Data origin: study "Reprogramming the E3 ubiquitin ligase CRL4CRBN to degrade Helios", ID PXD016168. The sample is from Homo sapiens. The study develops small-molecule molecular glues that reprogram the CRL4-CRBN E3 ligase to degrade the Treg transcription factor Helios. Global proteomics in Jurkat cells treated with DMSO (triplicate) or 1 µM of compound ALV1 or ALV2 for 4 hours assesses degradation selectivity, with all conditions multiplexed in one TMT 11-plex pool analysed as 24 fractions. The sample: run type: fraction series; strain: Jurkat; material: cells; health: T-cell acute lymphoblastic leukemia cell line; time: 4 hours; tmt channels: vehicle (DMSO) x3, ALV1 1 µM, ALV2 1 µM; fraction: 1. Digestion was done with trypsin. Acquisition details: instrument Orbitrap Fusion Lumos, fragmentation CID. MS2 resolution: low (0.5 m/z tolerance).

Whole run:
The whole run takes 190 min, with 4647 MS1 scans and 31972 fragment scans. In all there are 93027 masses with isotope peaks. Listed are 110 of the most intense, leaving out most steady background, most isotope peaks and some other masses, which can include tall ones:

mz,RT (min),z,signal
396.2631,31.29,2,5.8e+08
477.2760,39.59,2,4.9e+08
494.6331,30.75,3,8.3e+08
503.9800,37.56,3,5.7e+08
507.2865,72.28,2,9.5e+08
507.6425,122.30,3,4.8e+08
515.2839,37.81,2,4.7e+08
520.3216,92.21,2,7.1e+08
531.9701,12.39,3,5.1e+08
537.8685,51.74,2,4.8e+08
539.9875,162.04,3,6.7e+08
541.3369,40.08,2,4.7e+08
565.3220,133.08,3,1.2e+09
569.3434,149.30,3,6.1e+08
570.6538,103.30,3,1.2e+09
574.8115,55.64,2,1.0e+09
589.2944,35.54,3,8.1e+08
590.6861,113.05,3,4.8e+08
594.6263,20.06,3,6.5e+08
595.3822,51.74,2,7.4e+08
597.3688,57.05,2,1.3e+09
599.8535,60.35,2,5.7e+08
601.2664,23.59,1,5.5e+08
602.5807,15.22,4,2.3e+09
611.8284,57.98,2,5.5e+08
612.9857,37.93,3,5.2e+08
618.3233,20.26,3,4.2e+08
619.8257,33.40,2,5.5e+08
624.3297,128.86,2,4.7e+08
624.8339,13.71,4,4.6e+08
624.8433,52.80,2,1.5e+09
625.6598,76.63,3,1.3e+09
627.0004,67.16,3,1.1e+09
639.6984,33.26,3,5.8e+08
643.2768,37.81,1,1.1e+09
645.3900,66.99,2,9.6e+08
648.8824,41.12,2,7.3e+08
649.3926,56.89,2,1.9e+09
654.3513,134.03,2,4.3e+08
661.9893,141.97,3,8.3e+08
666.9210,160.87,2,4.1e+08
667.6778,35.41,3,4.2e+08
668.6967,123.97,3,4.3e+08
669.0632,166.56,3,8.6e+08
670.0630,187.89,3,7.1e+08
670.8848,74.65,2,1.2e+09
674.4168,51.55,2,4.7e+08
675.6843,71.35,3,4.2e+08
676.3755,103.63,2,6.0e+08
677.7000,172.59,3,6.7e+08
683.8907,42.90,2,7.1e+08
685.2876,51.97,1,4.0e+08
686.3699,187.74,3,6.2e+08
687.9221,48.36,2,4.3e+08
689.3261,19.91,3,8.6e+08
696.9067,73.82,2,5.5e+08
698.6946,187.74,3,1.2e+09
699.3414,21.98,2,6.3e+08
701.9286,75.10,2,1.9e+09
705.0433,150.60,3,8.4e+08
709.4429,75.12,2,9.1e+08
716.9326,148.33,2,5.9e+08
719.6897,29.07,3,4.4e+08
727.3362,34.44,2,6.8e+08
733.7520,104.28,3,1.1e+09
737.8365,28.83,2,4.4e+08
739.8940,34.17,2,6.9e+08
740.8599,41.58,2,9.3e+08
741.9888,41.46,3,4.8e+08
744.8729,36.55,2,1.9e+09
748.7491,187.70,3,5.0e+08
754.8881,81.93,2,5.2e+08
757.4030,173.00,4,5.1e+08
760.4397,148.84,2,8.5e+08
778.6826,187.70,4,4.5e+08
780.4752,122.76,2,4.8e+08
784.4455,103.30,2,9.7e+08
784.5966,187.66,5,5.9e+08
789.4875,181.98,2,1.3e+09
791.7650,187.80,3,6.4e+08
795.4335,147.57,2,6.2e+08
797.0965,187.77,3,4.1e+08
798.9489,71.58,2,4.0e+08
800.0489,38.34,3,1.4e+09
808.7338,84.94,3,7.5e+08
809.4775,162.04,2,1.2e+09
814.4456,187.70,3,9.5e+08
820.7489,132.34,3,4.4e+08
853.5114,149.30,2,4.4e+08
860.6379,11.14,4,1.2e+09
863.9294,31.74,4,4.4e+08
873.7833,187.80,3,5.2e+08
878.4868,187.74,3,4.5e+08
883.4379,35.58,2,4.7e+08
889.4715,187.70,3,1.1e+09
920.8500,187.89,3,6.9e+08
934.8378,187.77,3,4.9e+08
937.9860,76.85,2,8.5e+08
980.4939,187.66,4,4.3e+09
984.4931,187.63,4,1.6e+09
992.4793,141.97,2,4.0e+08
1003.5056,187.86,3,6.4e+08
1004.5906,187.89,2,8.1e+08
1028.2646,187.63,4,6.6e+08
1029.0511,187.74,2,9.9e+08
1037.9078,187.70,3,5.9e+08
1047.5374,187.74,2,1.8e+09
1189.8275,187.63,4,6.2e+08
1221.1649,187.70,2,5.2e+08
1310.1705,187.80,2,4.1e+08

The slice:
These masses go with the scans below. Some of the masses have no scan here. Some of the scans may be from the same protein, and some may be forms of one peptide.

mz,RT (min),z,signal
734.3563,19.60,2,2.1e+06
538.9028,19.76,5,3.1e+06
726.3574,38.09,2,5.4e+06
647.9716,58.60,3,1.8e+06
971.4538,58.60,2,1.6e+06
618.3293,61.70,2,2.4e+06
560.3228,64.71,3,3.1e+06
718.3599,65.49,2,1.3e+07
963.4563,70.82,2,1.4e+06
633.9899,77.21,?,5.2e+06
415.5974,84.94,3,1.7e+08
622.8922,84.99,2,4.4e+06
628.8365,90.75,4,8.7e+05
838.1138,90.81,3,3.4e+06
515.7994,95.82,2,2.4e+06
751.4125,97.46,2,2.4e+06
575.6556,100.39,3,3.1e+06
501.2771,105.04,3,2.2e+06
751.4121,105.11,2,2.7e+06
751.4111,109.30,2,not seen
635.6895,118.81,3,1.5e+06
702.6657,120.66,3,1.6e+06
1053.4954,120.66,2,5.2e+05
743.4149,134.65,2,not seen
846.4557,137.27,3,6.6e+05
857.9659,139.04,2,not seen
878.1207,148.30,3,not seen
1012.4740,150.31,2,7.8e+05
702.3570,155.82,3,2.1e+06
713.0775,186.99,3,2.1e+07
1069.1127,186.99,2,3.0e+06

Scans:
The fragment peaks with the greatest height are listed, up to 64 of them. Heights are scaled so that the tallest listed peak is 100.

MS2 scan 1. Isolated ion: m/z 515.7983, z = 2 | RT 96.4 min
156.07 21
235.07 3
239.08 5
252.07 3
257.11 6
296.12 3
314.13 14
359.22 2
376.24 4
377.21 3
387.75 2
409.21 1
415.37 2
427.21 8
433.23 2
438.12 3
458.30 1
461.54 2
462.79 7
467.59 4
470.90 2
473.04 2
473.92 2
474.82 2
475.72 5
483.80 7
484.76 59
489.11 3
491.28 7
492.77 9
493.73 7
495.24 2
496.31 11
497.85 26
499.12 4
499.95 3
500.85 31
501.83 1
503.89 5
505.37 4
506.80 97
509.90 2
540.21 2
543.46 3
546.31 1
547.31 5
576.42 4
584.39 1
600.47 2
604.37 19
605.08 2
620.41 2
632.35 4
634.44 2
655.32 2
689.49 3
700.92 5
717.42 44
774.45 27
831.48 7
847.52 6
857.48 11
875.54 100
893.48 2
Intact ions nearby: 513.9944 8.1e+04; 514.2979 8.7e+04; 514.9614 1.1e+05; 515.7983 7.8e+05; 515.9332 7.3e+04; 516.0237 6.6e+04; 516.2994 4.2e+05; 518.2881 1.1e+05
Interpretation: [TMT6plex]-FNILGTH 99%
Annotation:
156.07 21 y1
235.07 3 ?
239.08 5 y2-H2O
252.07 3 ?
257.11 6 y2
296.12 3 y3-H2O
314.13 14 y3
359.22 2 ?
376.24 4 ?
377.21 3 b1
387.75 2 ?
409.21 1 y4-H2O
415.37 2 ?
427.21 8 y4
433.23 2 ?
438.12 3 ?
458.30 1 ?
461.54 2 ?
462.79 7 ?
467.59 4 ?
470.90 2 ?
473.04 2 ?
473.92 2 ?
474.82 2 ?
475.72 5 ?
483.80 7 ?
484.76 59 ?
489.11 3 ?
491.28 7 b2
492.77 9 ?
493.73 7 ?
495.24 2 ?
496.31 11 ?
497.85 26 ?
499.12 4 ?
499.95 3 ?
500.85 31 ?
501.83 1 ?
503.89 5 ?
505.37 4 ?
506.80 97 p-H2O++
509.90 2 ?
540.21 2 y5
543.46 3 ?
546.31 1 ?
547.31 5 ?
576.42 4 a3
584.39 1 ?
600.47 2 ?
604.37 19 b3
605.08 2 ?
620.41 2 ?
632.35 4 ?
634.44 2 ?
655.32 2 ?
689.49 3 ?
700.92 5 ?
717.42 44 b4
774.45 27 b5
831.48 7 ?
847.52 6 a6
857.48 11 b6-H2O
875.54 100 b6
893.48 2 ?

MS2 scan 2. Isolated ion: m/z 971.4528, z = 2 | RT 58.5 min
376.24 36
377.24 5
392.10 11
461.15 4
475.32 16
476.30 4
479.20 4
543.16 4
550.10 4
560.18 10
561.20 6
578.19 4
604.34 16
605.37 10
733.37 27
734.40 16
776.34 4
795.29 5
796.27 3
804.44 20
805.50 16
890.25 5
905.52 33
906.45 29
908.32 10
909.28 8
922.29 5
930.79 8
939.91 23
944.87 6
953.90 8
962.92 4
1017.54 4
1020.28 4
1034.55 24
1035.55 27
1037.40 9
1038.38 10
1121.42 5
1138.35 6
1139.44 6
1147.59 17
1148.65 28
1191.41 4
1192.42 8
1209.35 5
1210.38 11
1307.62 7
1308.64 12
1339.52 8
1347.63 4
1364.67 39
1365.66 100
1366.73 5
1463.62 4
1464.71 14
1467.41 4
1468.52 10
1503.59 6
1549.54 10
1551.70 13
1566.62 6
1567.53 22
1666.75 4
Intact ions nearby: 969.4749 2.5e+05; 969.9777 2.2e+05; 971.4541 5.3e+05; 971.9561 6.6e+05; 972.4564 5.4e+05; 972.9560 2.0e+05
Interpretation: M[Oxidation]EDSVGC[Carbamidomethyl]LETAEEVK[TMT6plex] 99%
Annotation:
376.24 36 y1
377.24 5 y1 iso1
392.10 11 b3
461.15 4 b4-H2O
475.32 16 y2
476.30 4 y2 iso1
479.20 4 b4
543.16 4 ?
550.10 4 a5
560.18 10 b5-H2O
561.20 6 ?
578.19 4 b5
604.34 16 y3
605.37 10 ?
733.37 27 y4
734.40 16 y4 iso1
776.34 4 ?
795.29 5 b7
796.27 3 b7 iso1
804.44 20 y5
805.50 16 ?
890.25 5 b8-H2O
905.52 33 y6
906.45 29 ?
908.32 10 b8
909.28 8 ?
922.29 5 ?
930.79 8 ?
939.91 23 ?
944.87 6 ?
953.90 8 ?
962.92 4 ?
1017.54 4 y7-NH3
1020.28 4 ?
1034.55 24 y7
1035.55 27 ?
1037.40 9 b9
1038.38 10 ?
1121.42 5 b10-NH3
1138.35 6 b10
1139.44 6 ?
1147.59 17 y8
1148.65 28 ?
1191.41 4 b11-H2O
1192.42 8 b11-NH3
1209.35 5 b11
1210.38 11 ?
1307.62 7 y9
1308.64 12 ?
1339.52 8 ?
1347.63 4 y10-NH3
1364.67 39 y10
1365.66 100 ?
1366.73 5 ?
1463.62 4 y11
1464.71 14 ?
1467.41 4 b13
1468.52 10 ?
1503.59 6 ?
1549.54 10 ?
1551.70 13 ?
1566.62 6 b14
1567.53 22 ?
1666.75 4 ?

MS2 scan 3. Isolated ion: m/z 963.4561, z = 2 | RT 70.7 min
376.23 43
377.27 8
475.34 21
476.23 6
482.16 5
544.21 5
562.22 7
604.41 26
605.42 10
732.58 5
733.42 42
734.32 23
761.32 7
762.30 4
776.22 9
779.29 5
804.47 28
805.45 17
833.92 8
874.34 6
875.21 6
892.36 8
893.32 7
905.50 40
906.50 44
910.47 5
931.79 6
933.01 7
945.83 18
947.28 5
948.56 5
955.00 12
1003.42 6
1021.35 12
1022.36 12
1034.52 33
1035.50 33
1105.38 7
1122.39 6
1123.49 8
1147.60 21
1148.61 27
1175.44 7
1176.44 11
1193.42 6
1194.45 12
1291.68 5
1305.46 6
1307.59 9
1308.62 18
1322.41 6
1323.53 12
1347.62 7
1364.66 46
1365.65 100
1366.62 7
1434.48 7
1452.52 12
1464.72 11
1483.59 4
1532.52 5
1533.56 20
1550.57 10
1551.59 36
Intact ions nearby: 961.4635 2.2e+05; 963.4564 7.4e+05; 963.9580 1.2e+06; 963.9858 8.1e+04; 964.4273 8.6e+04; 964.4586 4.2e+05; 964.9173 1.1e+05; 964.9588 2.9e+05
Compared with scan 2, this peptide measures about 15.99 Da lighter. Recurring here: that scan's y3, y4, y5, y6, y7, y8, y9 and y10. Shifted by that mass: scan 2's b5 to 562.22, b7 to 779.29, b8 to 892.36, b9 to 1021.35, b10 to 1122.39.
Interpretation: MEDSVGC[Carbamidomethyl]LETAEEVK[TMT6plex] 99%
Annotation:
376.23 43 y1
377.27 8 y1 iso1
475.34 21 y2
476.23 6 y2 iso1
482.16 5 ?
544.21 5 b5-H2O
562.22 7 b5
604.41 26 y3
605.42 10 y3 iso1
732.58 5 y11++
733.42 42 y4
734.32 23 y4 iso1
761.32 7 b7-H2O
762.30 4 b7-H2O iso1
776.22 9 y12++
779.29 5 b7
804.47 28 y5
805.45 17 y5 iso1
833.92 8 ?
874.34 6 b8-H2O
875.21 6 ?
892.36 8 b8
893.32 7 ?
905.50 40 y6
906.50 44 ?
910.47 5 ?
931.79 6 ?
933.01 7 ?
945.83 18 ?
947.28 5 ?
948.56 5 ?
955.00 12 ?
1003.42 6 b9-H2O
1021.35 12 b9
1022.36 12 ?
1034.52 33 y7
1035.50 33 ?
1105.38 7 b10-NH3
1122.39 6 b10
1123.49 8 ?
1147.60 21 y8
1148.61 27 ?
1175.44 7 b11-H2O
1176.44 11 b11-NH3
1193.42 6 b11
1194.45 12 ?
1291.68 5 ?
1305.46 6 b12-NH3
1307.59 9 y9
1308.62 18 ?
1322.41 6 b12
1323.53 12 ?
1347.62 7 y10-NH3
1364.66 46 y10
1365.65 100 ?
1366.62 7 ?
1434.48 7 b13-NH3
1452.52 12 ?
1464.72 11 ?
1483.59 4 ?
1532.52 5 b14-H2O
1533.56 20 ?
1550.57 10 b14
1551.59 36 ?

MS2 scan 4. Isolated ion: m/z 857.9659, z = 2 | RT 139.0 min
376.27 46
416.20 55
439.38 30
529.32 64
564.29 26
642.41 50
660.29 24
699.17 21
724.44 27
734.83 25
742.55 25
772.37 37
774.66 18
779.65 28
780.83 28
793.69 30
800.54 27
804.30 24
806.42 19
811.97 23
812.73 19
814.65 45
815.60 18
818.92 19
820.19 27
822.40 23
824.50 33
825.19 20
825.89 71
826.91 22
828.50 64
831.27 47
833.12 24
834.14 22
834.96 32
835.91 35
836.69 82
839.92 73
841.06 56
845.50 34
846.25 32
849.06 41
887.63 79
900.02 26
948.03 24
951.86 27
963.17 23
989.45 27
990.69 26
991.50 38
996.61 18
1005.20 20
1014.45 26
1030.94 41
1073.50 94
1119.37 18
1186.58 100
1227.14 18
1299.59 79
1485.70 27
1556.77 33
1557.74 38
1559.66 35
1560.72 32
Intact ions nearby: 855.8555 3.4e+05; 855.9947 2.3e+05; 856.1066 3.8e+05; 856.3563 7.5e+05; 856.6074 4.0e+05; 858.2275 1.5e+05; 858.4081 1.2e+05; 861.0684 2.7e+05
Interpretation: [TMT6plex]-WILGEYC[Carbamidomethyl]STK[TMT6plex] 99%
Annotation:
376.27 46 y1
416.20 55 b1
439.38 30 ?
529.32 64 b2
564.29 26 y3
642.41 50 b3
660.29 24 ?
699.17 21 ?
724.44 27 y4
734.83 25 ?
742.55 25 ?
772.37 37 ?
774.66 18 ?
779.65 28 ?
780.83 28 ?
793.69 30 ?
800.54 27 ?
804.30 24 ?
806.42 19 ?
811.97 23 ?
812.73 19 ?
814.65 45 ?
815.60 18 ?
818.92 19 ?
820.19 27 ?
822.40 23 ?
824.50 33 ?
825.19 20 ?
825.89 71 ?
826.91 22 ?
828.50 64 b5
831.27 47 ?
833.12 24 ?
834.14 22 ?
834.96 32 ?
835.91 35 ?
836.69 82 ?
839.92 73 ?
841.06 56 ?
845.50 34 ?
846.25 32 ?
849.06 41 p-H2O++
887.63 79 y5
900.02 26 ?
948.03 24 ?
951.86 27 ?
963.17 23 ?
989.45 27 ?
990.69 26 ?
991.50 38 b6
996.61 18 ?
1005.20 20 ?
1014.45 26 ?
1030.94 41 ?
1073.50 94 y7
1119.37 18 ?
1186.58 100 y8
1227.14 18 ?
1299.59 79 y9
1485.70 27 ?
1556.77 33 ?
1557.74 38 ?
1559.66 35 ?
1560.72 32 ?

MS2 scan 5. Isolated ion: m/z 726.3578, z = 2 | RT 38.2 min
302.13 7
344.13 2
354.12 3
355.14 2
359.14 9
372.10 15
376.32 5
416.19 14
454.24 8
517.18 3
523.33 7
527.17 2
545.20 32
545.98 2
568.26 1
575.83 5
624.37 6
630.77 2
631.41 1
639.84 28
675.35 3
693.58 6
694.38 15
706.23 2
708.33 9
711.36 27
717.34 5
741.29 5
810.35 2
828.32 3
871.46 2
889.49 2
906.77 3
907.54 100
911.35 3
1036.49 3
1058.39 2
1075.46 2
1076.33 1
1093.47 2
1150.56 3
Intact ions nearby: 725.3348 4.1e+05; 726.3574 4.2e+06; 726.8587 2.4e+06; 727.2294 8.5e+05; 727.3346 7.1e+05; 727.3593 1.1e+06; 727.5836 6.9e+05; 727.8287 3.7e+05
Interpretation: [Acetyl]-MQGGEPVSTM[Oxidation]K[TMT6plex] 99%
Annotation:
302.13 7 b2
344.13 2 ?
354.12 3 ?
355.14 2 ?
359.14 9 b3
372.10 15 ?
376.32 5 y1
416.19 14 b4
454.24 8 y6++
517.18 3 a5
523.33 7 y2
527.17 2 b5-H2O
545.20 32 b5
545.98 2 ?
568.26 1 ?
575.83 5 y9++
624.37 6 y3
630.77 2 ?
631.41 1 ?
639.84 28 y10++
675.35 3 ?
693.58 6 ?
694.38 15 y4-NH3
706.23 2 ?
708.33 9 ?
711.36 27 y4
717.34 5 p-H2O++
741.29 5 b7
810.35 2 b8-H2O
828.32 3 b8
871.46 2 ?
889.49 2 y6-H2O
906.77 3 ?
907.54 100 y6
911.35 3 b9-H2O
1036.49 3 y7
1058.39 2 b10-H2O
1075.46 2 ?
1076.33 1 ?
1093.47 2 y8
1150.56 3 y9

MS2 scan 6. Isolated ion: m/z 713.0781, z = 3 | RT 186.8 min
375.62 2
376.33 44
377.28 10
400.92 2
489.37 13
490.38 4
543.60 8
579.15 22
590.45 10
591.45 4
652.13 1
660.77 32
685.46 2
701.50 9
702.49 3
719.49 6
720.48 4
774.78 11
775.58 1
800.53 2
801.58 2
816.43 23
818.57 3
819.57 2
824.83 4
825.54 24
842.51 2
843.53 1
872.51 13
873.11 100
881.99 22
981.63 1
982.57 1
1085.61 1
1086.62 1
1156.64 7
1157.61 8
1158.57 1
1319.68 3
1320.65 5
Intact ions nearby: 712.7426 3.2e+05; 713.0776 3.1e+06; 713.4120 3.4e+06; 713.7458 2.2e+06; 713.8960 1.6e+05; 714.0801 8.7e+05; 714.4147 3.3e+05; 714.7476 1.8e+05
Interpretation: [TMT6plex]-LGLTDINEAYVETLK[TMT6plex] 99%
Annotation:
375.62 2 ?
376.33 44 y1
377.28 10 y1 iso1
400.92 2 ?
489.37 13 y2
490.38 4 y2 iso1
543.60 8 b8++
579.15 22 b9++
590.45 10 y3
591.45 4 ?
652.13 1 ?
660.77 32 b10++
685.46 2 ?
701.50 9 y4-H2O or a5
702.49 3 ?
719.49 6 y4
720.48 4 ?
774.78 11 b12++
775.58 1 ?
800.53 2 ?
801.58 2 ?
816.43 23 ?
818.57 3 y5
819.57 2 ?
824.83 4 b13++
825.54 24 ?
842.51 2 b6
843.53 1 ?
872.51 13 b14-H2O++
873.11 100 ?
881.99 22 ?
981.63 1 y6
982.57 1 ?
1085.61 1 b8
1086.62 1 ?
1156.64 7 b9
1157.61 8 ?
1158.57 1 ?
1319.68 3 b10
1320.65 5 ?

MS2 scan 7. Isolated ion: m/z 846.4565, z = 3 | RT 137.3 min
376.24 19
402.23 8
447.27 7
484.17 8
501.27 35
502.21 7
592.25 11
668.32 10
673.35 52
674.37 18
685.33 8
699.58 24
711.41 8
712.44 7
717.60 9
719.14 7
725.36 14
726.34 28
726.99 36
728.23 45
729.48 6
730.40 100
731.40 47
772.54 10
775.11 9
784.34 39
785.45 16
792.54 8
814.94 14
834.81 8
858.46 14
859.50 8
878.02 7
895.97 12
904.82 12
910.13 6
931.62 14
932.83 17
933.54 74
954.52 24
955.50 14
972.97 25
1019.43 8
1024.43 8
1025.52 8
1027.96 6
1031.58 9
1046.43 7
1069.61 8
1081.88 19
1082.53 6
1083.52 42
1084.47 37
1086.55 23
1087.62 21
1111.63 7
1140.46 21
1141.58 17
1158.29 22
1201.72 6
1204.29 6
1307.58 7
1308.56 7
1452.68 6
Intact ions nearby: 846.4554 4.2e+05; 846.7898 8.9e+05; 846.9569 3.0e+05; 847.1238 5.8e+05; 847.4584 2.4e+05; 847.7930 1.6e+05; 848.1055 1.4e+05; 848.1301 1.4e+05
Interpretation: [TMT6plex]-GDVPSVGLEGPDVDLQGPEAK[TMT6plex] 99%
Annotation:
376.24 19 y1
402.23 8 b2
447.27 7 y2
484.17 8 ?
501.27 35 b3
502.21 7 b3 iso1
592.25 11 ?
668.32 10 ?
673.35 52 y4
674.37 18 y4 iso1
685.33 8 b5
699.58 24 y11++
711.41 8 ?
712.44 7 ?
717.60 9 b13-H2O++
719.14 7 ?
725.36 14 ?
726.34 28 b13++
726.99 36 ?
728.23 45 y12++
729.48 6 ?
730.40 100 y5
731.40 47 y5 iso1
772.54 10 ?
775.11 9 b14-H2O++
784.34 39 b6 or b14++
785.45 16 ?
792.54 8 y13++
814.94 14 ?
834.81 8 ?
858.46 14 y6
859.50 8 y6 iso1
878.02 7 ?
895.97 12 ?
904.82 12 b16++
910.13 6 ?
931.62 14 ?
932.83 17 b17++
933.54 74 ?
954.52 24 b8
955.50 14 b8 iso1
972.97 25 b18-H2O++ or b18-NH3++
1019.43 8 y18++
1024.43 8 ?
1025.52 8 ?
1027.96 6 ?
1031.58 9 ?
1046.43 7 b19++
1069.61 8 y8-NH3
1081.88 19 b20++
1082.53 6 ?
1083.52 42 b9
1084.47 37 ?
1086.55 23 y8
1087.62 21 ?
1111.63 7 ?
1140.46 21 b10
1141.58 17 b10 iso1
1158.29 22 ?
1201.72 6 ?
1204.29 6 ?
1307.58 7 ?
1308.56 7 ?
1452.68 6 ?

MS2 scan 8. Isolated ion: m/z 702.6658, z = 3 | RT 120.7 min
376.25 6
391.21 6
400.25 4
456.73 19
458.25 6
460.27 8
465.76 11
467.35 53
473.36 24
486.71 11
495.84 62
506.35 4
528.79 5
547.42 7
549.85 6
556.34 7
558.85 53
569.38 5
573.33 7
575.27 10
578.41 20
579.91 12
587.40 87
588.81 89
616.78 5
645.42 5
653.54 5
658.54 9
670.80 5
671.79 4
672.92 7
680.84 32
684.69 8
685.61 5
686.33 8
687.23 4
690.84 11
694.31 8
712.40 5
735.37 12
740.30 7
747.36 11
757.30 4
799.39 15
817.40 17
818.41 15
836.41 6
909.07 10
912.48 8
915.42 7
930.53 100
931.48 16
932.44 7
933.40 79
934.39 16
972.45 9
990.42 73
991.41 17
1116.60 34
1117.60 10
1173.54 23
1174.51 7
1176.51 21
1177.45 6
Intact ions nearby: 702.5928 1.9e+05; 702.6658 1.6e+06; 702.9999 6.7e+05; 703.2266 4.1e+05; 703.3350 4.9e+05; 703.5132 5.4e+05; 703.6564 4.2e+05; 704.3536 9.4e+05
Interpretation: [TMT6plex]-YYSSSIWGPTC[Carbamidomethyl]DGLDR 99%
Annotation:
376.25 6 ?
391.21 6 ?
400.25 4 ?
456.73 19 ?
458.25 6 y8-H2O++
460.27 8 y4
465.76 11 b6++
467.35 53 y8++
473.36 24 ?
486.71 11 y9-H2O++
495.84 62 y9++
506.35 4 ?
528.79 5 ?
547.42 7 ?
549.85 6 ?
556.34 7 b2
558.85 53 b7++
569.38 5 ?
573.33 7 ?
575.27 10 y5
578.41 20 b8-H2O++
579.91 12 y10-H2O++
587.40 87 b8++
588.81 89 y10++
616.78 5 ?
645.42 5 y11++
653.54 5 ?
658.54 9 ?
670.80 5 ?
671.79 4 ?
672.92 7 ?
680.84 32 ?
684.69 8 ?
685.61 5 ?
686.33 8 b10++
687.23 4 ?
690.84 11 ?
694.31 8 ?
712.40 5 b4-H2O
735.37 12 y6
740.30 7 ?
747.36 11 ?
757.30 4 ?
799.39 15 b5-H2O
817.40 17 b5
818.41 15 ?
836.41 6 y7
909.07 10 b14++
912.48 8 b6-H2O
915.42 7 y8-H2O
930.53 100 b6
931.48 16 b6 iso1
932.44 7 ?
933.40 79 y8
934.39 16 y8 iso1
972.45 9 y9-H2O
990.42 73 y9
991.41 17 y9 iso1
1116.60 34 b7
1117.60 10 b7 iso1
1173.54 23 b8
1174.51 7 b8 iso1
1176.51 21 y10
1177.45 6 y10 iso1

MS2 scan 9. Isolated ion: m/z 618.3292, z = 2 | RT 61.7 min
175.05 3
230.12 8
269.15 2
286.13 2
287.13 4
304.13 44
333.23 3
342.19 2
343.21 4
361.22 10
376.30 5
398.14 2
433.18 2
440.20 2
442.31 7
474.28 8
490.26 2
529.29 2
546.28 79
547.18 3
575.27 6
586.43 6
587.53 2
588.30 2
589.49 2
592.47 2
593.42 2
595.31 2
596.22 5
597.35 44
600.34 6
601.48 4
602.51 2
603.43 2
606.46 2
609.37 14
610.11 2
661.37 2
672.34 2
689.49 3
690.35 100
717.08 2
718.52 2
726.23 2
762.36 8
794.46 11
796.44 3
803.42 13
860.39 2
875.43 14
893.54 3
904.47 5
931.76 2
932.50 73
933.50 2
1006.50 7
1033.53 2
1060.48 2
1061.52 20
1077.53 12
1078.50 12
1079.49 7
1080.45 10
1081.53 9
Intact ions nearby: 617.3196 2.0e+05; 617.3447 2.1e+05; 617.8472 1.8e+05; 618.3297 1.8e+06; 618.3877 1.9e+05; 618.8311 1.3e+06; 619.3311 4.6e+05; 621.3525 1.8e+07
Interpretation: [TMT6plex]-MITDLEER 99%
Annotation:
175.05 3 y1
230.12 8 ?
269.15 2 ?
286.13 2 ?
287.13 4 y2-NH3
304.13 44 y2
333.23 3 a1
342.19 2 ?
343.21 4 ?
361.22 10 b1
376.30 5 ?
398.14 2 ?
433.18 2 y3
440.20 2 ?
442.31 7 ?
474.28 8 b2
490.26 2 ?
529.29 2 ?
546.28 79 y4
547.18 3 y4 iso1
575.27 6 b3
586.43 6 ?
587.53 2 ?
588.30 2 ?
589.49 2 ?
592.47 2 ?
593.42 2 ?
595.31 2 ?
596.22 5 ?
597.35 44 ?
600.34 6 ?
601.48 4 ?
602.51 2 ?
603.43 2 ?
606.46 2 ?
609.37 14 p-H2O++
610.11 2 ?
661.37 2 ?
672.34 2 b4-H2O
689.49 3 ?
690.35 100 b4
717.08 2 ?
718.52 2 ?
726.23 2 ?
762.36 8 y6
794.46 11 ?
796.44 3 ?
803.42 13 b5
860.39 2 ?
875.43 14 y7
893.54 3 ?
904.47 5 a6
931.76 2 ?
932.50 73 b6
933.50 2 b6 iso1
1006.50 7 ?
1033.53 2 a7
1060.48 2 ?
1061.52 20 b7
1077.53 12 ?
1078.50 12 ?
1079.49 7 ?
1080.45 10 ?
1081.53 9 ?

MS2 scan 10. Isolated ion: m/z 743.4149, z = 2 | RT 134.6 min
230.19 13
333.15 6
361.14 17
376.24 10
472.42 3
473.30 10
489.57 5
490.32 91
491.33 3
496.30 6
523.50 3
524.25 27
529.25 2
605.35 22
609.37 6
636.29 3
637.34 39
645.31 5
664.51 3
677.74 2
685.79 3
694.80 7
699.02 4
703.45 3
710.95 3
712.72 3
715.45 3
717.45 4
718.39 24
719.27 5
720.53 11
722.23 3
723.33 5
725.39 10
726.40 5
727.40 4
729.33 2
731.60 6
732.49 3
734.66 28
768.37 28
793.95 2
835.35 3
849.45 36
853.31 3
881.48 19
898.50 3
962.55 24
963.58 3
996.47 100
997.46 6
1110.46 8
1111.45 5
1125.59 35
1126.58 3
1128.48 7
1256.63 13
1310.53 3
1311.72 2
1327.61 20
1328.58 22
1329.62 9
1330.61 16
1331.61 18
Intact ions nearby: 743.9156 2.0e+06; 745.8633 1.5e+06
Interpretation: [TMT6plex]-MYLMLDNK[TMT6plex] 99%
Annotation:
230.19 13 ?
333.15 6 a1
361.14 17 b1
376.24 10 y1
472.42 3 ?
473.30 10 y2-NH3
489.57 5 ?
490.32 91 y2
491.33 3 y2 iso1
496.30 6 a2
523.50 3 ?
524.25 27 b2
529.25 2 ?
605.35 22 y3
609.37 6 a3
636.29 3 ?
637.34 39 b3
645.31 5 ?
664.51 3 ?
677.74 2 ?
685.79 3 ?
694.80 7 ?
699.02 4 ?
703.45 3 ?
710.95 3 ?
712.72 3 ?
715.45 3 ?
717.45 4 ?
718.39 24 y4
719.27 5 y4 iso1
720.53 11 ?
722.23 3 ?
723.33 5 ?
725.39 10 ?
726.40 5 ?
727.40 4 ?
729.33 2 ?
731.60 6 ?
732.49 3 ?
734.66 28 p-H2O++
768.37 28 b4
793.95 2 ?
835.35 3 ?
849.45 36 y5
853.31 3 ?
881.48 19 b5
898.50 3 ?
962.55 24 y6
963.58 3 y6 iso1
996.47 100 b6
997.46 6 b6 iso1
1110.46 8 b7
1111.45 5 b7 iso1
1125.59 35 y7
1126.58 3 y7 iso1
1128.48 7 ?
1256.63 13 ?
1310.53 3 ?
1311.72 2 ?
1327.61 20 ?
1328.58 22 ?
1329.62 9 ?
1330.61 16 ?
1331.61 18 ?

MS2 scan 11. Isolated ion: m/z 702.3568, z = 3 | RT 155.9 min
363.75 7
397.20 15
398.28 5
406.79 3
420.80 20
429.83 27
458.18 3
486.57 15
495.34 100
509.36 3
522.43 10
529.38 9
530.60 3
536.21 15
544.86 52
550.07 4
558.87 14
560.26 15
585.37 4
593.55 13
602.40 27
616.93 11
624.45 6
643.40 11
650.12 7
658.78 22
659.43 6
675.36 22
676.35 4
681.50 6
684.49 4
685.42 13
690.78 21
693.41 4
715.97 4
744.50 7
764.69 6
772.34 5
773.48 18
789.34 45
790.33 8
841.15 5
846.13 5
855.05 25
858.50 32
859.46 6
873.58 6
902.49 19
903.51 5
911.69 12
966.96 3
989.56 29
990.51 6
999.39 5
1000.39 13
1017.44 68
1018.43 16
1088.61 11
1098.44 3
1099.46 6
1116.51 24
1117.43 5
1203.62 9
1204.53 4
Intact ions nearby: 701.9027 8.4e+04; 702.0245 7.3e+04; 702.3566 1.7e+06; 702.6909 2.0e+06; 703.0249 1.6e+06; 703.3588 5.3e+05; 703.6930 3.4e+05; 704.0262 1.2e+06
Interpretation: [TMT6plex]-VTVNTNMVDLNDYLQH 99%
Annotation:
363.75 7 ?
397.20 15 y3
398.28 5 y3 iso1
406.79 3 ?
420.80 20 ?
429.83 27 b6++
458.18 3 ?
486.57 15 ?
495.34 100 b7++
509.36 3 y8++
522.43 10 ?
529.38 9 b3
530.60 3 ?
536.21 15 ?
544.86 52 b8++
550.07 4 ?
558.87 14 y9++
560.26 15 y4
585.37 4 ?
593.55 13 ?
602.40 27 b9++
616.93 11 ?
624.45 6 y10++
643.40 11 b4
650.12 7 ?
658.78 22 b10++
659.43 6 ?
675.36 22 y5
676.35 4 y5 iso1
681.50 6 y11++
684.49 4 ?
685.42 13 ?
690.78 21 ?
693.41 4 ?
715.97 4 b11++
744.50 7 b5
764.69 6 ?
772.34 5 y6-NH3
773.48 18 b12++
789.34 45 y6
790.33 8 y6 iso1
841.15 5 ?
846.13 5 ?
855.05 25 b13++
858.50 32 b6
859.46 6 b6 iso1
873.58 6 ?
902.49 19 y7
903.51 5 y7 iso1
911.69 12 b14++
966.96 3 ?
989.56 29 b7
990.51 6 b7 iso1
999.39 5 y8-H2O
1000.39 13 y8-NH3
1017.44 68 y8
1018.43 16 y8 iso1
1088.61 11 b8
1098.44 3 ?
1099.46 6 y9-NH3
1116.51 24 y9
1117.43 5 y9 iso1
1203.62 9 b9
1204.53 4 b9 iso1

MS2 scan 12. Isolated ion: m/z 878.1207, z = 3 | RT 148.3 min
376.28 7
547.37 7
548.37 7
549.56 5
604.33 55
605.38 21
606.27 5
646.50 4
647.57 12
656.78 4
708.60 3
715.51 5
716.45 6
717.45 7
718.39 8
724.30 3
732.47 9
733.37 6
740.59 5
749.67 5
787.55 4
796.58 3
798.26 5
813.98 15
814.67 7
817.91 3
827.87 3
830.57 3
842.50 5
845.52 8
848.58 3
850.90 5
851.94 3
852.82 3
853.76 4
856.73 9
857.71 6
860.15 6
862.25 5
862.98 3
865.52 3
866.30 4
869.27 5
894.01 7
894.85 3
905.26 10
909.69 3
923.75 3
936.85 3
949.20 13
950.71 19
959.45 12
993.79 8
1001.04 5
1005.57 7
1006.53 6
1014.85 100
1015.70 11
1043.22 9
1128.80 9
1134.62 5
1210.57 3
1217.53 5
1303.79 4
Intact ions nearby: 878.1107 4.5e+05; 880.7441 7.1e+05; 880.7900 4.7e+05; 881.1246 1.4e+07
Interpretation: [TMT6plex]-VNDHIC[Carbamidomethyl]EITWEC[Carbamidomethyl]LQPMK[TMT6plex] selected as M+1 85%
Annotation:
376.28 7 y1
547.37 7 ?
548.37 7 ?
549.56 5 ?
604.33 55 y3
605.38 21 y3 iso1
606.27 5 ?
646.50 4 ?
647.57 12 b9-H2O++
656.78 4 ?
708.60 3 ?
715.51 5 ?
716.45 6 ?
717.45 7 ?
718.39 8 ?
724.30 3 ?
732.47 9 y4
733.37 6 y4 iso1
740.59 5 ?
749.67 5 ?
787.55 4 ?
796.58 3 ?
798.26 5 ?
813.98 15 b11++
814.67 7 ?
817.91 3 ?
827.87 3 ?
830.57 3 ?
842.50 5 ?
845.52 8 y5
848.58 3 ?
850.90 5 ?
851.94 3 ?
852.82 3 ?
853.76 4 ?
856.73 9 ?
857.71 6 ?
860.15 6 ?
862.25 5 ?
862.98 3 ?
865.52 3 ?
866.30 4 ?
869.27 5 ?
894.01 7 b12++
894.85 3 ?
905.26 10 ?
909.69 3 ?
923.75 3 ?
936.85 3 ?
949.20 13 ?
950.71 19 b13++
959.45 12 ?
993.79 8 ?
1001.04 5 ?
1005.57 7 y6
1006.53 6 ?
1014.85 100 b14++
1015.70 11 ?
1043.22 9 ?
1128.80 9 b16++
1134.62 5 y7
1210.57 3 b8
1217.53 5 ?
1303.79 4 ?

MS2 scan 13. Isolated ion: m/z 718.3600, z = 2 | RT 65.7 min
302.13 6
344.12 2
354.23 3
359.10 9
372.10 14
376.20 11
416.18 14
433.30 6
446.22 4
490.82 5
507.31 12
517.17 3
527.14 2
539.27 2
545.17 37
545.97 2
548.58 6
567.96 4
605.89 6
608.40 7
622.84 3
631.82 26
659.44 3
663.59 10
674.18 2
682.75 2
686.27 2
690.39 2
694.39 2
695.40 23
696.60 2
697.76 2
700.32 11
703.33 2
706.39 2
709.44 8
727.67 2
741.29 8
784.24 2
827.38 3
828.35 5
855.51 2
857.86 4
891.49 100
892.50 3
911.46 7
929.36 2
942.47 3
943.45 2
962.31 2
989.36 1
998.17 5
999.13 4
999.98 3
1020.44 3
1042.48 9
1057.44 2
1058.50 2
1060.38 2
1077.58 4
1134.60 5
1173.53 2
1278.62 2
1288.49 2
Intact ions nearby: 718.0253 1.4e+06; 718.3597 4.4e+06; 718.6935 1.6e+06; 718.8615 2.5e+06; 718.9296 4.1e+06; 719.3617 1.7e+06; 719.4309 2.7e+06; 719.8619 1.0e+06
Against scan 5, this peptide measures about 16.00 Da lighter. The peaks in common include that scan's b2, b3, b4, b5, b7, b8 and y1. Shifted by that mass, divided by the ion's charge: that scan's y2 to 507.31, y3 to 608.40, y4 to 695.40, y6 to 891.49, y6++ to 446.22.
Interpretation: [Acetyl]-MQGGEPVSTMK[TMT6plex] 99%
Annotation:
302.13 6 b2
344.12 2 ?
354.23 3 ?
359.10 9 b3
372.10 14 ?
376.20 11 y1
416.18 14 b4
433.30 6 ?
446.22 4 y6++
490.82 5 ?
507.31 12 y2
517.17 3 a5
527.14 2 ?
539.27 2 ?
545.17 37 b5
545.97 2 b5 iso1
548.58 6 ?
567.96 4 y9++
605.89 6 ?
608.40 7 y3
622.84 3 ?
631.82 26 y10++
659.44 3 ?
663.59 10 ?
674.18 2 ?
682.75 2 ?
686.27 2 ?
690.39 2 ?
694.39 2 ?
695.40 23 y4
696.60 2 ?
697.76 2 ?
700.32 11 ?
703.33 2 ?
706.39 2 ?
709.44 8 p-H2O++
727.67 2 ?
741.29 8 b7
784.24 2 ?
827.38 3 ?
828.35 5 b8
855.51 2 ?
857.86 4 ?
891.49 100 y6
892.50 3 y6 iso1
911.46 7 b9-H2O
929.36 2 b9
942.47 3 ?
943.45 2 ?
962.31 2 ?
989.36 1 ?
998.17 5 ?
999.13 4 ?
999.98 3 ?
1020.44 3 ?
1042.48 9 b10-H2O
1057.44 2 ?
1058.50 2 ?
1060.38 2 b10
1077.58 4 y8
1134.60 5 y9
1173.53 2 ?
1278.62 2 ?
1288.49 2 ?

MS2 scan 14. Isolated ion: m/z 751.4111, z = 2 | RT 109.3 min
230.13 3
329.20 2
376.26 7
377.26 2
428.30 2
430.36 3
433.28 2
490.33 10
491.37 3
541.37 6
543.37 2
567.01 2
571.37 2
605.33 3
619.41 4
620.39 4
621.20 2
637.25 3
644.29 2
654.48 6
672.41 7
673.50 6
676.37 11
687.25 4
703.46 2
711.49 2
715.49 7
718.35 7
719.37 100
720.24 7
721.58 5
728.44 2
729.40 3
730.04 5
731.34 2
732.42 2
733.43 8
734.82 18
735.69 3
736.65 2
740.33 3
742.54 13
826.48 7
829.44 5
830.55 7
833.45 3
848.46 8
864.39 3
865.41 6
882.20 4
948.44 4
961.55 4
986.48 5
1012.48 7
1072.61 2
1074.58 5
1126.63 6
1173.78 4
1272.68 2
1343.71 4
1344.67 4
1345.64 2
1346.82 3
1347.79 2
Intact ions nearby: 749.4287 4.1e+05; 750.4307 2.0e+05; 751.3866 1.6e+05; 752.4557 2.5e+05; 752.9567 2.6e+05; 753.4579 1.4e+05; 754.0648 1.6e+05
Relative to scan 10, this peptide measures about 15.99 Da heavier. Recurring here: scan 10's b3, y1, y2, y3 and y4. Moved by the same mass: that scan's b6 to 1012.48, b7 to 1126.63, y5 to 865.41.
Interpretation: [TMT6plex]-MYLM[Oxidation]LDNK[TMT6plex] 98%
Annotation:
230.13 3 ?
329.20 2 ?
376.26 7 y1
377.26 2 y1 iso1
428.30 2 ?
430.36 3 ?
433.28 2 ?
490.33 10 y2
491.37 3 y2 iso1
541.37 6 ?
543.37 2 ?
567.01 2 ?
571.37 2 y7++
605.33 3 y3
619.41 4 b3-H2O
620.39 4 ?
621.20 2 ?
637.25 3 b3
644.29 2 ?
654.48 6 ?
672.41 7 ?
673.50 6 ?
676.37 11 ?
687.25 4 ?
703.46 2 ?
711.49 2 ?
715.49 7 ?
718.35 7 y4
719.37 100 ?
720.24 7 ?
721.58 5 ?
728.44 2 ?
729.40 3 ?
730.04 5 ?
731.34 2 ?
732.42 2 ?
733.43 8 ?
734.82 18 ?
735.69 3 ?
736.65 2 ?
740.33 3 ?
742.54 13 p-H2O++
826.48 7 ?
829.44 5 ?
830.55 7 ?
833.45 3 ?
848.46 8 y5-NH3
864.39 3 ?
865.41 6 y5
882.20 4 ?
948.44 4 ?
961.55 4 y6-NH3
986.48 5 ?
1012.48 7 b6
1072.61 2 ?
1074.58 5 ?
1126.63 6 b7
1173.78 4 ?
1272.68 2 ?
1343.71 4 ?
1344.67 4 ?
1345.64 2 ?
1346.82 3 ?
1347.79 2 ?

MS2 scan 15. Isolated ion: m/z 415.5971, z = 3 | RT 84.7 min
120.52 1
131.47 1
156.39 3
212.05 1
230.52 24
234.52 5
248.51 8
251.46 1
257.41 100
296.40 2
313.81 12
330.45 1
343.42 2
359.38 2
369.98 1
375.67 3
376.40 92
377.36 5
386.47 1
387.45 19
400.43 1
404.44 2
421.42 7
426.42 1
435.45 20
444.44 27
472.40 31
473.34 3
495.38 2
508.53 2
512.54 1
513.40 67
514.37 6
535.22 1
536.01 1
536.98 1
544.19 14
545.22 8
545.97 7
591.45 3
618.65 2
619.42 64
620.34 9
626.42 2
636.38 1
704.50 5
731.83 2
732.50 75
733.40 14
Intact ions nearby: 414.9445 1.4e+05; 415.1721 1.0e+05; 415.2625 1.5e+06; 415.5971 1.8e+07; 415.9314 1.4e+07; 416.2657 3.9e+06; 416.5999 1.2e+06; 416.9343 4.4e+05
Interpretation: [TMT6plex]-LGLNQNK[TMT6plex] 90%
Annotation:
120.52 1 ?
131.47 1 ?
156.39 3 ?
212.05 1 ?
230.52 24 ?
234.52 5 ?
248.51 8 ?
251.46 1 ?
257.41 100 b3++
296.40 2 ?
313.81 12 ?
330.45 1 ?
343.42 2 ?
359.38 2 ?
369.98 1 ?
375.67 3 ?
376.40 92 y1
377.36 5 y1 iso1
386.47 1 ?
387.45 19 ?
400.43 1 ?
404.44 2 ?
421.42 7 ?
426.42 1 ?
435.45 20 b6++
444.44 27 ?
472.40 31 y2-H2O
473.34 3 ?
495.38 2 b3-H2O
508.53 2 ?
512.54 1 ?
513.40 67 b3
514.37 6 b3 iso1
535.22 1 ?
536.01 1 ?
536.98 1 ?
544.19 14 ?
545.22 8 ?
545.97 7 ?
591.45 3 ?
618.65 2 ?
619.42 64 ?
620.34 9 ?
626.42 2 ?
636.38 1 ?
704.50 5 ?
731.83 2 ?
732.50 75 y4
733.40 14 y4 iso1

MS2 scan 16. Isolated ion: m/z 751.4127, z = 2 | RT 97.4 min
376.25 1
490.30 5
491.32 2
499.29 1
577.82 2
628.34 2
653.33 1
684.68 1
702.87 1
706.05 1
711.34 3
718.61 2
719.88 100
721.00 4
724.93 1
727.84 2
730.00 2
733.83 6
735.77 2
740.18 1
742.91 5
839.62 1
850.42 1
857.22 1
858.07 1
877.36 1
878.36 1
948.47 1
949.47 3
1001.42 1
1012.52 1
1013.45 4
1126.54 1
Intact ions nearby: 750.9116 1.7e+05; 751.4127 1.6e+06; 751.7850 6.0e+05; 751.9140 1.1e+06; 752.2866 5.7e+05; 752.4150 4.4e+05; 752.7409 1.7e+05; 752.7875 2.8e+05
Interpretation: [TMT6plex]-M[Oxidation]YLMLDNK[TMT6plex] 85%; or [TMT6plex]-MYLM[Oxidation]LDNK[TMT6plex] 5%
The site of the modification is ambiguous.
Annotation (top candidate):
376.25 1 ?
490.30 5 y2
491.32 2 y2 iso1
499.29 1 ?
577.82 2 ?
628.34 2 ?
653.33 1 ?
684.68 1 ?
702.87 1 ?
706.05 1 ?
711.34 3 ?
718.61 2 ?
719.88 100 ?
721.00 4 ?
724.93 1 ?
727.84 2 ?
730.00 2 ?
733.83 6 ?
735.77 2 ?
740.18 1 ?
742.91 5 ?
839.62 1 ?
850.42 1 ?
857.22 1 ?
858.07 1 ?
877.36 1 ?
878.36 1 ?
948.47 1 ?
949.47 3 ?
1001.42 1 ?
1012.52 1 b6
1013.45 4 ?
1126.54 1 ?

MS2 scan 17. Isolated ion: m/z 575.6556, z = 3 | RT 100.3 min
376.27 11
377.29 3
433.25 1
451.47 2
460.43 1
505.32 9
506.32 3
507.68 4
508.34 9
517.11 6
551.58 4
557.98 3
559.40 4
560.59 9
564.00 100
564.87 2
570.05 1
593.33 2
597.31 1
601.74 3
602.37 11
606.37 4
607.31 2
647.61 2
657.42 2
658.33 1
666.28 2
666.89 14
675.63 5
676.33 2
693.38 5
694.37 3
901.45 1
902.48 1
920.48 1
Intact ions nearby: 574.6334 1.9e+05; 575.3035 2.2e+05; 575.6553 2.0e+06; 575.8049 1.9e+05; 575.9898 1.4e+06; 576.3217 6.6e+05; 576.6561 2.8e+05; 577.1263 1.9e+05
Interpretation: [TMT6plex]-QTMLESLSTEK[TMT6plex] 90%
Annotation:
376.27 11 y1
377.29 3 y1 iso1
433.25 1 ?
451.47 2 ?
460.43 1 ?
505.32 9 y2
506.32 3 y2 iso1
507.68 4 ?
508.34 9 ?
517.11 6 ?
551.58 4 ?
557.98 3 ?
559.40 4 y8-H2O++
560.59 9 b8++
564.00 100 ?
564.87 2 ?
570.05 1 ?
593.33 2 ?
597.31 1 ?
601.74 3 ?
602.37 11 ?
606.37 4 y3
607.31 2 y3 iso1
647.61 2 ?
657.42 2 ?
658.33 1 ?
666.28 2 ?
666.89 14 ?
675.63 5 ?
676.33 2 ?
693.38 5 y4
694.37 3 ?
901.45 1 ?
902.48 1 ?
920.48 1 ?

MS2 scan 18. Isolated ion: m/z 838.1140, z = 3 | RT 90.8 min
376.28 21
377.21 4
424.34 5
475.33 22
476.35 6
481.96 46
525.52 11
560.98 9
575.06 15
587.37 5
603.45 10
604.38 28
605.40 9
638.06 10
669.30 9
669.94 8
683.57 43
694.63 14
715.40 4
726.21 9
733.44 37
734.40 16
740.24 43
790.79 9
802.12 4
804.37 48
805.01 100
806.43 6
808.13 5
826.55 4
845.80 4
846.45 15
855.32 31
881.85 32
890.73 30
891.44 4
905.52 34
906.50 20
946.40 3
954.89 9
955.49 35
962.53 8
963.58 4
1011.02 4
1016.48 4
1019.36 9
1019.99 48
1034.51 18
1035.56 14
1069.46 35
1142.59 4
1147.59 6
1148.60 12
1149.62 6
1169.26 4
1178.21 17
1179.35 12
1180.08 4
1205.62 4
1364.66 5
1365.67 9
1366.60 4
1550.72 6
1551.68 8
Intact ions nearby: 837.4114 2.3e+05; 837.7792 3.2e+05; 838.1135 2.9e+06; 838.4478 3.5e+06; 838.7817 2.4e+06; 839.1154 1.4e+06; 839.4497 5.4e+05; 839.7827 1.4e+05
Compared with scan 3, the neutral mass is about 586.42 Da heavier. The peaks in common include scan 3's y1, y2, y3, y4, y6, y7, y8 and y10. Shifted by that mass: scan 3's b5 to 1148.60 (b6 here), b7 to 1365.67 (b8 here).
Interpretation: [TMT6plex]-K[TMT6plex]MEDSVGC[Carbamidomethyl]LETAEEVK[TMT6plex] 99%
Annotation:
376.28 21 y1
377.21 4 y1 iso1
424.34 5 b3++
475.33 22 y2
476.35 6 y2 iso1
481.96 46 b4++
525.52 11 b5++
560.98 9 ?
575.06 15 b6++
587.37 5 ?
603.45 10 b7++
604.38 28 y3
605.40 9 y3 iso1
638.06 10 ?
669.30 9 ?
669.94 8 ?
683.57 43 b8++
694.63 14 ?
715.40 4 y4-H2O
726.21 9 ?
733.44 37 y4
734.40 16 y4 iso1
740.24 43 b9++
790.79 9 ?
802.12 4 ?
804.37 48 y5 or b10++
805.01 100 ?
806.43 6 ?
808.13 5 ?
826.55 4 ?
845.80 4 ?
846.45 15 ?
855.32 31 b11++
881.85 32 ?
890.73 30 b12++
891.44 4 ?
905.52 34 y6
906.50 20 y6 iso1
946.40 3 ?
954.89 9 b13++ or y15-NH3++
955.49 35 ?
962.53 8 b4
963.58 4 ?
1011.02 4 ?
1016.48 4 y7-H2O
1019.36 9 ?
1019.99 48 b14++
1034.51 18 y7
1035.56 14 y7 iso1
1069.46 35 b15++
1142.59 4 ?
1147.59 6 y8
1148.60 12 b6
1149.62 6 b6 iso1
1169.26 4 ?
1178.21 17 ?
1179.35 12 ?
1180.08 4 ?
1205.62 4 b7
1364.66 5 y10
1365.67 9 b8
1366.60 4 b8 iso1
1550.72 6 y12
1551.68 8 ?

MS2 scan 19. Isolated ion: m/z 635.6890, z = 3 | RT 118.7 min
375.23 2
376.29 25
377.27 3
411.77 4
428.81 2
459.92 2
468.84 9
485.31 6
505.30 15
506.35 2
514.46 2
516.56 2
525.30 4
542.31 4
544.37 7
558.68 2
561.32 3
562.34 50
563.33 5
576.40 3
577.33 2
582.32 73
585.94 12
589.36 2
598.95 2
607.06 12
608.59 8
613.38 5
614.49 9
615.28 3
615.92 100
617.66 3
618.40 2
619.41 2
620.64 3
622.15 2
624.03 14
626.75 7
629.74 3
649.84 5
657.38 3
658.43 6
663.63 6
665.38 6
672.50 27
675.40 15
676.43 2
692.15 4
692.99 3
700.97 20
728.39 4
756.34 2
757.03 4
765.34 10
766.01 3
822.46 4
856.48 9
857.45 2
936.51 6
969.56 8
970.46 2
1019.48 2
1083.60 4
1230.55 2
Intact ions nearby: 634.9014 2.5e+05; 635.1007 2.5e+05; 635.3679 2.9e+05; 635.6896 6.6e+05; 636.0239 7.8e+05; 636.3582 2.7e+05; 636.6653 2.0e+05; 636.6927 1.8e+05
Interpretation: [TMT6plex]-GLNVDQLNM[Oxidation]LGEK[TMT6plex] 99%
Annotation:
375.23 2 ?
376.29 25 y1
377.27 3 y1 iso1
411.77 4 y5++
428.81 2 b6++
459.92 2 ?
468.84 9 y6++
485.31 6 b7++
505.30 15 y2
506.35 2 y2 iso1
514.46 2 ?
516.56 2 ?
525.30 4 y7++
542.31 4 b8++
544.37 7 y3-H2O
558.68 2 ?
561.32 3 ?
562.34 50 y3
563.33 5 y3 iso1
576.40 3 ?
577.33 2 ?
582.32 73 ?
585.94 12 ?
589.36 2 ?
598.95 2 ?
607.06 12 b9-H2O++
608.59 8 ?
613.38 5 b4
614.49 9 ?
615.28 3 ?
615.92 100 b9++
617.66 3 ?
618.40 2 ?
619.41 2 ?
620.64 3 ?
622.15 2 ?
624.03 14 ?
626.75 7 ?
629.74 3 ?
649.84 5 ?
657.38 3 y4-H2O
658.43 6 y4-NH3
663.63 6 ?
665.38 6 ?
672.50 27 b10++
675.40 15 y4
676.43 2 y4 iso1
692.15 4 ?
692.99 3 ?
700.97 20 b11++
728.39 4 b5
756.34 2 ?
757.03 4 ?
765.34 10 b12++
766.01 3 ?
822.46 4 y5
856.48 9 b6
857.45 2 b6 iso1
936.51 6 y6
969.56 8 b7
970.46 2 b7 iso1
1019.48 2 ?
1083.60 4 b8
1230.55 2 b9

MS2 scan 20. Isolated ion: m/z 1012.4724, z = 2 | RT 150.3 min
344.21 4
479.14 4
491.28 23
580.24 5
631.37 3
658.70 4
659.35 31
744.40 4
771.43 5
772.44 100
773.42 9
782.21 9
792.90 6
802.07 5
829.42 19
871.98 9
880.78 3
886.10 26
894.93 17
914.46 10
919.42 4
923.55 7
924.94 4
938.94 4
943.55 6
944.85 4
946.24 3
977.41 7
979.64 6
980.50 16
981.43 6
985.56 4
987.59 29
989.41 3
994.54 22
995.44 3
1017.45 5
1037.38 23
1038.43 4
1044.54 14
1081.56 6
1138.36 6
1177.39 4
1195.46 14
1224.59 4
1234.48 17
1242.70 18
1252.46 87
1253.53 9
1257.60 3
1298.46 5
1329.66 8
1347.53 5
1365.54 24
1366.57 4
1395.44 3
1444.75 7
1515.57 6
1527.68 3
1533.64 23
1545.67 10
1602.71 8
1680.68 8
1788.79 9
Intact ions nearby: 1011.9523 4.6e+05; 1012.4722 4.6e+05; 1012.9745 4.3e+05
Interpretation: [TMT6plex]-NFPAIGGTGPTSDTGWGC[Carbamidomethyl] 99%
Annotation:
344.21 4 b1
479.14 4 y4
491.28 23 b2
580.24 5 y5
631.37 3 a4
658.70 4 ?
659.35 31 b4
744.40 4 a5
771.43 5 ?
772.44 100 b5
773.42 9 b5 iso1
782.21 9 y7
792.90 6 ?
802.07 5 ?
829.42 19 b6
871.98 9 ?
880.78 3 ?
886.10 26 ?
894.93 17 ?
914.46 10 ?
919.42 4 ?
923.55 7 ?
924.94 4 ?
938.94 4 ?
943.55 6 ?
944.85 4 ?
946.24 3 ?
977.41 7 ?
979.64 6 ?
980.50 16 y9
981.43 6 y9 iso1
985.56 4 ?
987.59 29 b8
989.41 3 ?
994.54 22 ?
995.44 3 ?
1017.45 5 ?
1037.38 23 y10
1038.43 4 y10 iso1
1044.54 14 b9
1081.56 6 ?
1138.36 6 y11
1177.39 4 y12-H2O
1195.46 14 y12
1224.59 4 b11-H2O
1234.48 17 y13-H2O
1242.70 18 b11
1252.46 87 y13
1253.53 9 y13 iso1
1257.60 3 ?
1298.46 5 ?
1329.66 8 b12
1347.53 5 y14-H2O
1365.54 24 y14
1366.57 4 y14 iso1
1395.44 3 ?
1444.75 7 b13
1515.57 6 y16-H2O
1527.68 3 b14-H2O
1533.64 23 y16
1545.67 10 b14
1602.71 8 b15
1680.68 8 y17
1788.79 9 b16

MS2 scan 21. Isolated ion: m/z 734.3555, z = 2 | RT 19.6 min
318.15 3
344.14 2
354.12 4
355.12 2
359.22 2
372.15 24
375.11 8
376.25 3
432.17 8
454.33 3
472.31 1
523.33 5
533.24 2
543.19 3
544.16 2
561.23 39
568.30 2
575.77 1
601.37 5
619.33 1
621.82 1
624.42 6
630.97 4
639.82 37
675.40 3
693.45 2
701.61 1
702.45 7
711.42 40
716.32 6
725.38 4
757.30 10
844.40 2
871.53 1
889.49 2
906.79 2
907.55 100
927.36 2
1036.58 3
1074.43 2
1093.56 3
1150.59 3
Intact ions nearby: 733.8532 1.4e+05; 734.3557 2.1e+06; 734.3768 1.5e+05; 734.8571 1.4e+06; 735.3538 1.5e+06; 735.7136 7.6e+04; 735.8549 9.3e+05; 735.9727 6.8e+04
Relative to scan 5, the neutral mass is about 16.00 Da heavier. The peaks in common include scan 5's y3, y4, y6, y6++, y7, y8, y9 and y10++. Moved by the same mass: scan 5's b2 to 318.15, b3 to 375.11, b4 to 432.17, b5 to 561.23, b7 to 757.30.
Interpretation: [Acetyl]-M[Oxidation]QGGEPVSTM[Oxidation]K[TMT6plex] 99%
Annotation:
318.15 3 b2
344.14 2 ?
354.12 4 ?
355.12 2 ?
359.22 2 y1-NH3
372.15 24 ?
375.11 8 b3
376.25 3 y1
432.17 8 b4
454.33 3 y6++
472.31 1 ?
523.33 5 y2
533.24 2 a5
543.19 3 b5-H2O
544.16 2 ?
561.23 39 b5
568.30 2 ?
575.77 1 ?
601.37 5 ?
619.33 1 ?
621.82 1 ?
624.42 6 y3
630.97 4 y10-H2O++
639.82 37 y10++
675.40 3 ?
693.45 2 ?
701.61 1 ?
702.45 7 ?
711.42 40 y4
716.32 6 ?
725.38 4 p-H2O++
757.30 10 b7
844.40 2 b8
871.53 1 ?
889.49 2 y6-H2O
906.79 2 ?
907.55 100 y6
927.36 2 b9-H2O
1036.58 3 y7
1074.43 2 b10-H2O
1093.56 3 y8
1150.59 3 y9

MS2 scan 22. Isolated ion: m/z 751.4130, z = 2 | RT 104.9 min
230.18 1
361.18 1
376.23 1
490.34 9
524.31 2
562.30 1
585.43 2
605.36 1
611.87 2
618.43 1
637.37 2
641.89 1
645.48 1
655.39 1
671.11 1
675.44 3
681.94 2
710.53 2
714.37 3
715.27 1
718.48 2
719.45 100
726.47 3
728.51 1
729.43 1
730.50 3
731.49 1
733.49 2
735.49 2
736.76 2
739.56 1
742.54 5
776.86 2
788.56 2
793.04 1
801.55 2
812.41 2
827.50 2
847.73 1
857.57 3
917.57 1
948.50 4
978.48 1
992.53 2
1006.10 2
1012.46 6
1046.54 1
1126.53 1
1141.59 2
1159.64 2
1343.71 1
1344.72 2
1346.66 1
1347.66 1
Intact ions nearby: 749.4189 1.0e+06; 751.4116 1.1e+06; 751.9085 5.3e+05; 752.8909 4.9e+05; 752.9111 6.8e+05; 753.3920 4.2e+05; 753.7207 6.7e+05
Same precursor as scan 14, but 4 min earlier. The peaks in common include scan 14's b3, b6 and y2.
Interpretation: [TMT6plex]-MYLM[Oxidation]LDNK[TMT6plex] 90%
Annotation:
230.18 1 ?
361.18 1 ?
376.23 1 ?
490.34 9 y2
524.31 2 ?
562.30 1 ?
585.43 2 ?
605.36 1 ?
611.87 2 ?
618.43 1 ?
637.37 2 b3
641.89 1 ?
645.48 1 ?
655.39 1 ?
671.11 1 ?
675.44 3 ?
681.94 2 ?
710.53 2 ?
714.37 3 ?
715.27 1 ?
718.48 2 ?
719.45 100 ?
726.47 3 ?
728.51 1 ?
729.43 1 ?
730.50 3 ?
731.49 1 ?
733.49 2 ?
735.49 2 ?
736.76 2 ?
739.56 1 ?
742.54 5 p-H2O++
776.86 2 ?
788.56 2 ?
793.04 1 ?
801.55 2 ?
812.41 2 ?
827.50 2 ?
847.73 1 ?
857.57 3 ?
917.57 1 ?
948.50 4 ?
978.48 1 ?
992.53 2 ?
1006.10 2 ?
1012.46 6 b6
1046.54 1 ?
1126.53 1 ?
1141.59 2 ?
1159.64 2 ?
1343.71 1 ?
1344.72 2 ?
1346.66 1 ?
1347.66 1 ?

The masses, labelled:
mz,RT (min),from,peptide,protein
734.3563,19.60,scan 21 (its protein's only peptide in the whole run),[Acetyl]-M[Oxidation]QGGEPVSTM[Oxidation]K[TMT6plex],OSBPL11 (rests on one peptide)
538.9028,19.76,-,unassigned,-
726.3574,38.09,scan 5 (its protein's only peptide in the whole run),[Acetyl]-MQGGEPVSTM[Oxidation]K[TMT6plex],OSBPL11 (rests on one peptide)
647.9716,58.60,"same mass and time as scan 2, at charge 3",M[Oxidation]EDSVGC[Carbamidomethyl]LETAEEVK[TMT6plex],MYH9
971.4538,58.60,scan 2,M[Oxidation]EDSVGC[Carbamidomethyl]LETAEEVK[TMT6plex],MYH9
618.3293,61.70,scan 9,[TMT6plex]-MITDLEER,MYH9
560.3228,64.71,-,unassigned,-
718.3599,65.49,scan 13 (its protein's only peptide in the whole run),[Acetyl]-MQGGEPVSTMK[TMT6plex],OSBPL11 (rests on one peptide)
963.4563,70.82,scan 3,MEDSVGC[Carbamidomethyl]LETAEEVK[TMT6plex],MYH9
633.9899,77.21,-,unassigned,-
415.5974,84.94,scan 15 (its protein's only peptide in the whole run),[TMT6plex]-LGLNQNK[TMT6plex],SLC9A3 (rests on one peptide)
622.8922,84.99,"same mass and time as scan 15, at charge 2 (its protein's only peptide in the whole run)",[TMT6plex]-LGLNQNK[TMT6plex],SLC9A3 (rests on one peptide)
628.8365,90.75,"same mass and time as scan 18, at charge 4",[TMT6plex]-K[TMT6plex]MEDSVGC[Carbamidomethyl]LETAEEVK[TMT6plex],MYH9
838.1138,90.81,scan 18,[TMT6plex]-K[TMT6plex]MEDSVGC[Carbamidomethyl]LETAEEVK[TMT6plex],MYH9
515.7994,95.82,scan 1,[TMT6plex]-FNILGTH,STAT1
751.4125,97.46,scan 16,[TMT6plex]-M[Oxidation]YLMLDNK[TMT6plex] (site uncertain),STAT1
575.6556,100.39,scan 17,[TMT6plex]-QTMLESLSTEK[TMT6plex],GOLGA5
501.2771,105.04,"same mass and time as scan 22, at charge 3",[TMT6plex]-MYLM[Oxidation]LDNK[TMT6plex],STAT1
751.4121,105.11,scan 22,[TMT6plex]-MYLM[Oxidation]LDNK[TMT6plex],STAT1
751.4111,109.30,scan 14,[TMT6plex]-MYLM[Oxidation]LDNK[TMT6plex],STAT1
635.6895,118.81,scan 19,[TMT6plex]-GLNVDQLNM[Oxidation]LGEK[TMT6plex],STAT1
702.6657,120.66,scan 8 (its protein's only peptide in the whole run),[TMT6plex]-YYSSSIWGPTC[Carbamidomethyl]DGLDR,ODC1 (rests on one peptide)
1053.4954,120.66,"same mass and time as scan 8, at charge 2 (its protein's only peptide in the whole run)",[TMT6plex]-YYSSSIWGPTC[Carbamidomethyl]DGLDR,ODC1 (rests on one peptide)
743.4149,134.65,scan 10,[TMT6plex]-MYLMLDNK[TMT6plex],STAT1
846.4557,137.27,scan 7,[TMT6plex]-GDVPSVGLEGPDVDLQGPEAK[TMT6plex],AHNAK
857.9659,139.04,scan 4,[TMT6plex]-WILGEYC[Carbamidomethyl]STK[TMT6plex],COPB1
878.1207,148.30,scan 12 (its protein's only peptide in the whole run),[TMT6plex]-VNDHIC[Carbamidomethyl]EITWEC[Carbamidomethyl]LQPMK[TMT6plex] selected as M+1,FNDC3A (rests on one peptide)
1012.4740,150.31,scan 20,[TMT6plex]-NFPAIGGTGPTSDTGWGC[Carbamidomethyl],ATG4B
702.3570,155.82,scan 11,[TMT6plex]-VTVNTNMVDLNDYLQH,COPB1
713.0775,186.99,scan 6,[TMT6plex]-LGLTDINEAYVETLK[TMT6plex],ATG4B
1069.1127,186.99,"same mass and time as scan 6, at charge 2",[TMT6plex]-LGLTDINEAYVETLK[TMT6plex],ATG4B

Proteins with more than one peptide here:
- Scans 1, 10, 14, 16, 19 and 22: 3 peptides of Signal transducer and activator of transcription 1-alpha/beta (STAT1, P42224). These scans cover residues 202-209, 380-386 and 513-525 of its 750 residues.
- Scans 2, 3, 9 and 18: 3 peptides of Myosin-9 (MYH9, P35579). These scans cover residues 1028-1035 and 1372-1387 of its 1960 residues.
- Scans 4 and 11: 2 peptides of Coatomer subunit beta (COPB1, P53618). These scans cover residues 460-469 and 853-868 of its 953 residues.
- Scans 6 and 20: 2 peptides of Cysteine protease ATG4B (ATG4B, Q9Y4P1). These scans cover residues 57-74 and 230-244 of its 393 residues.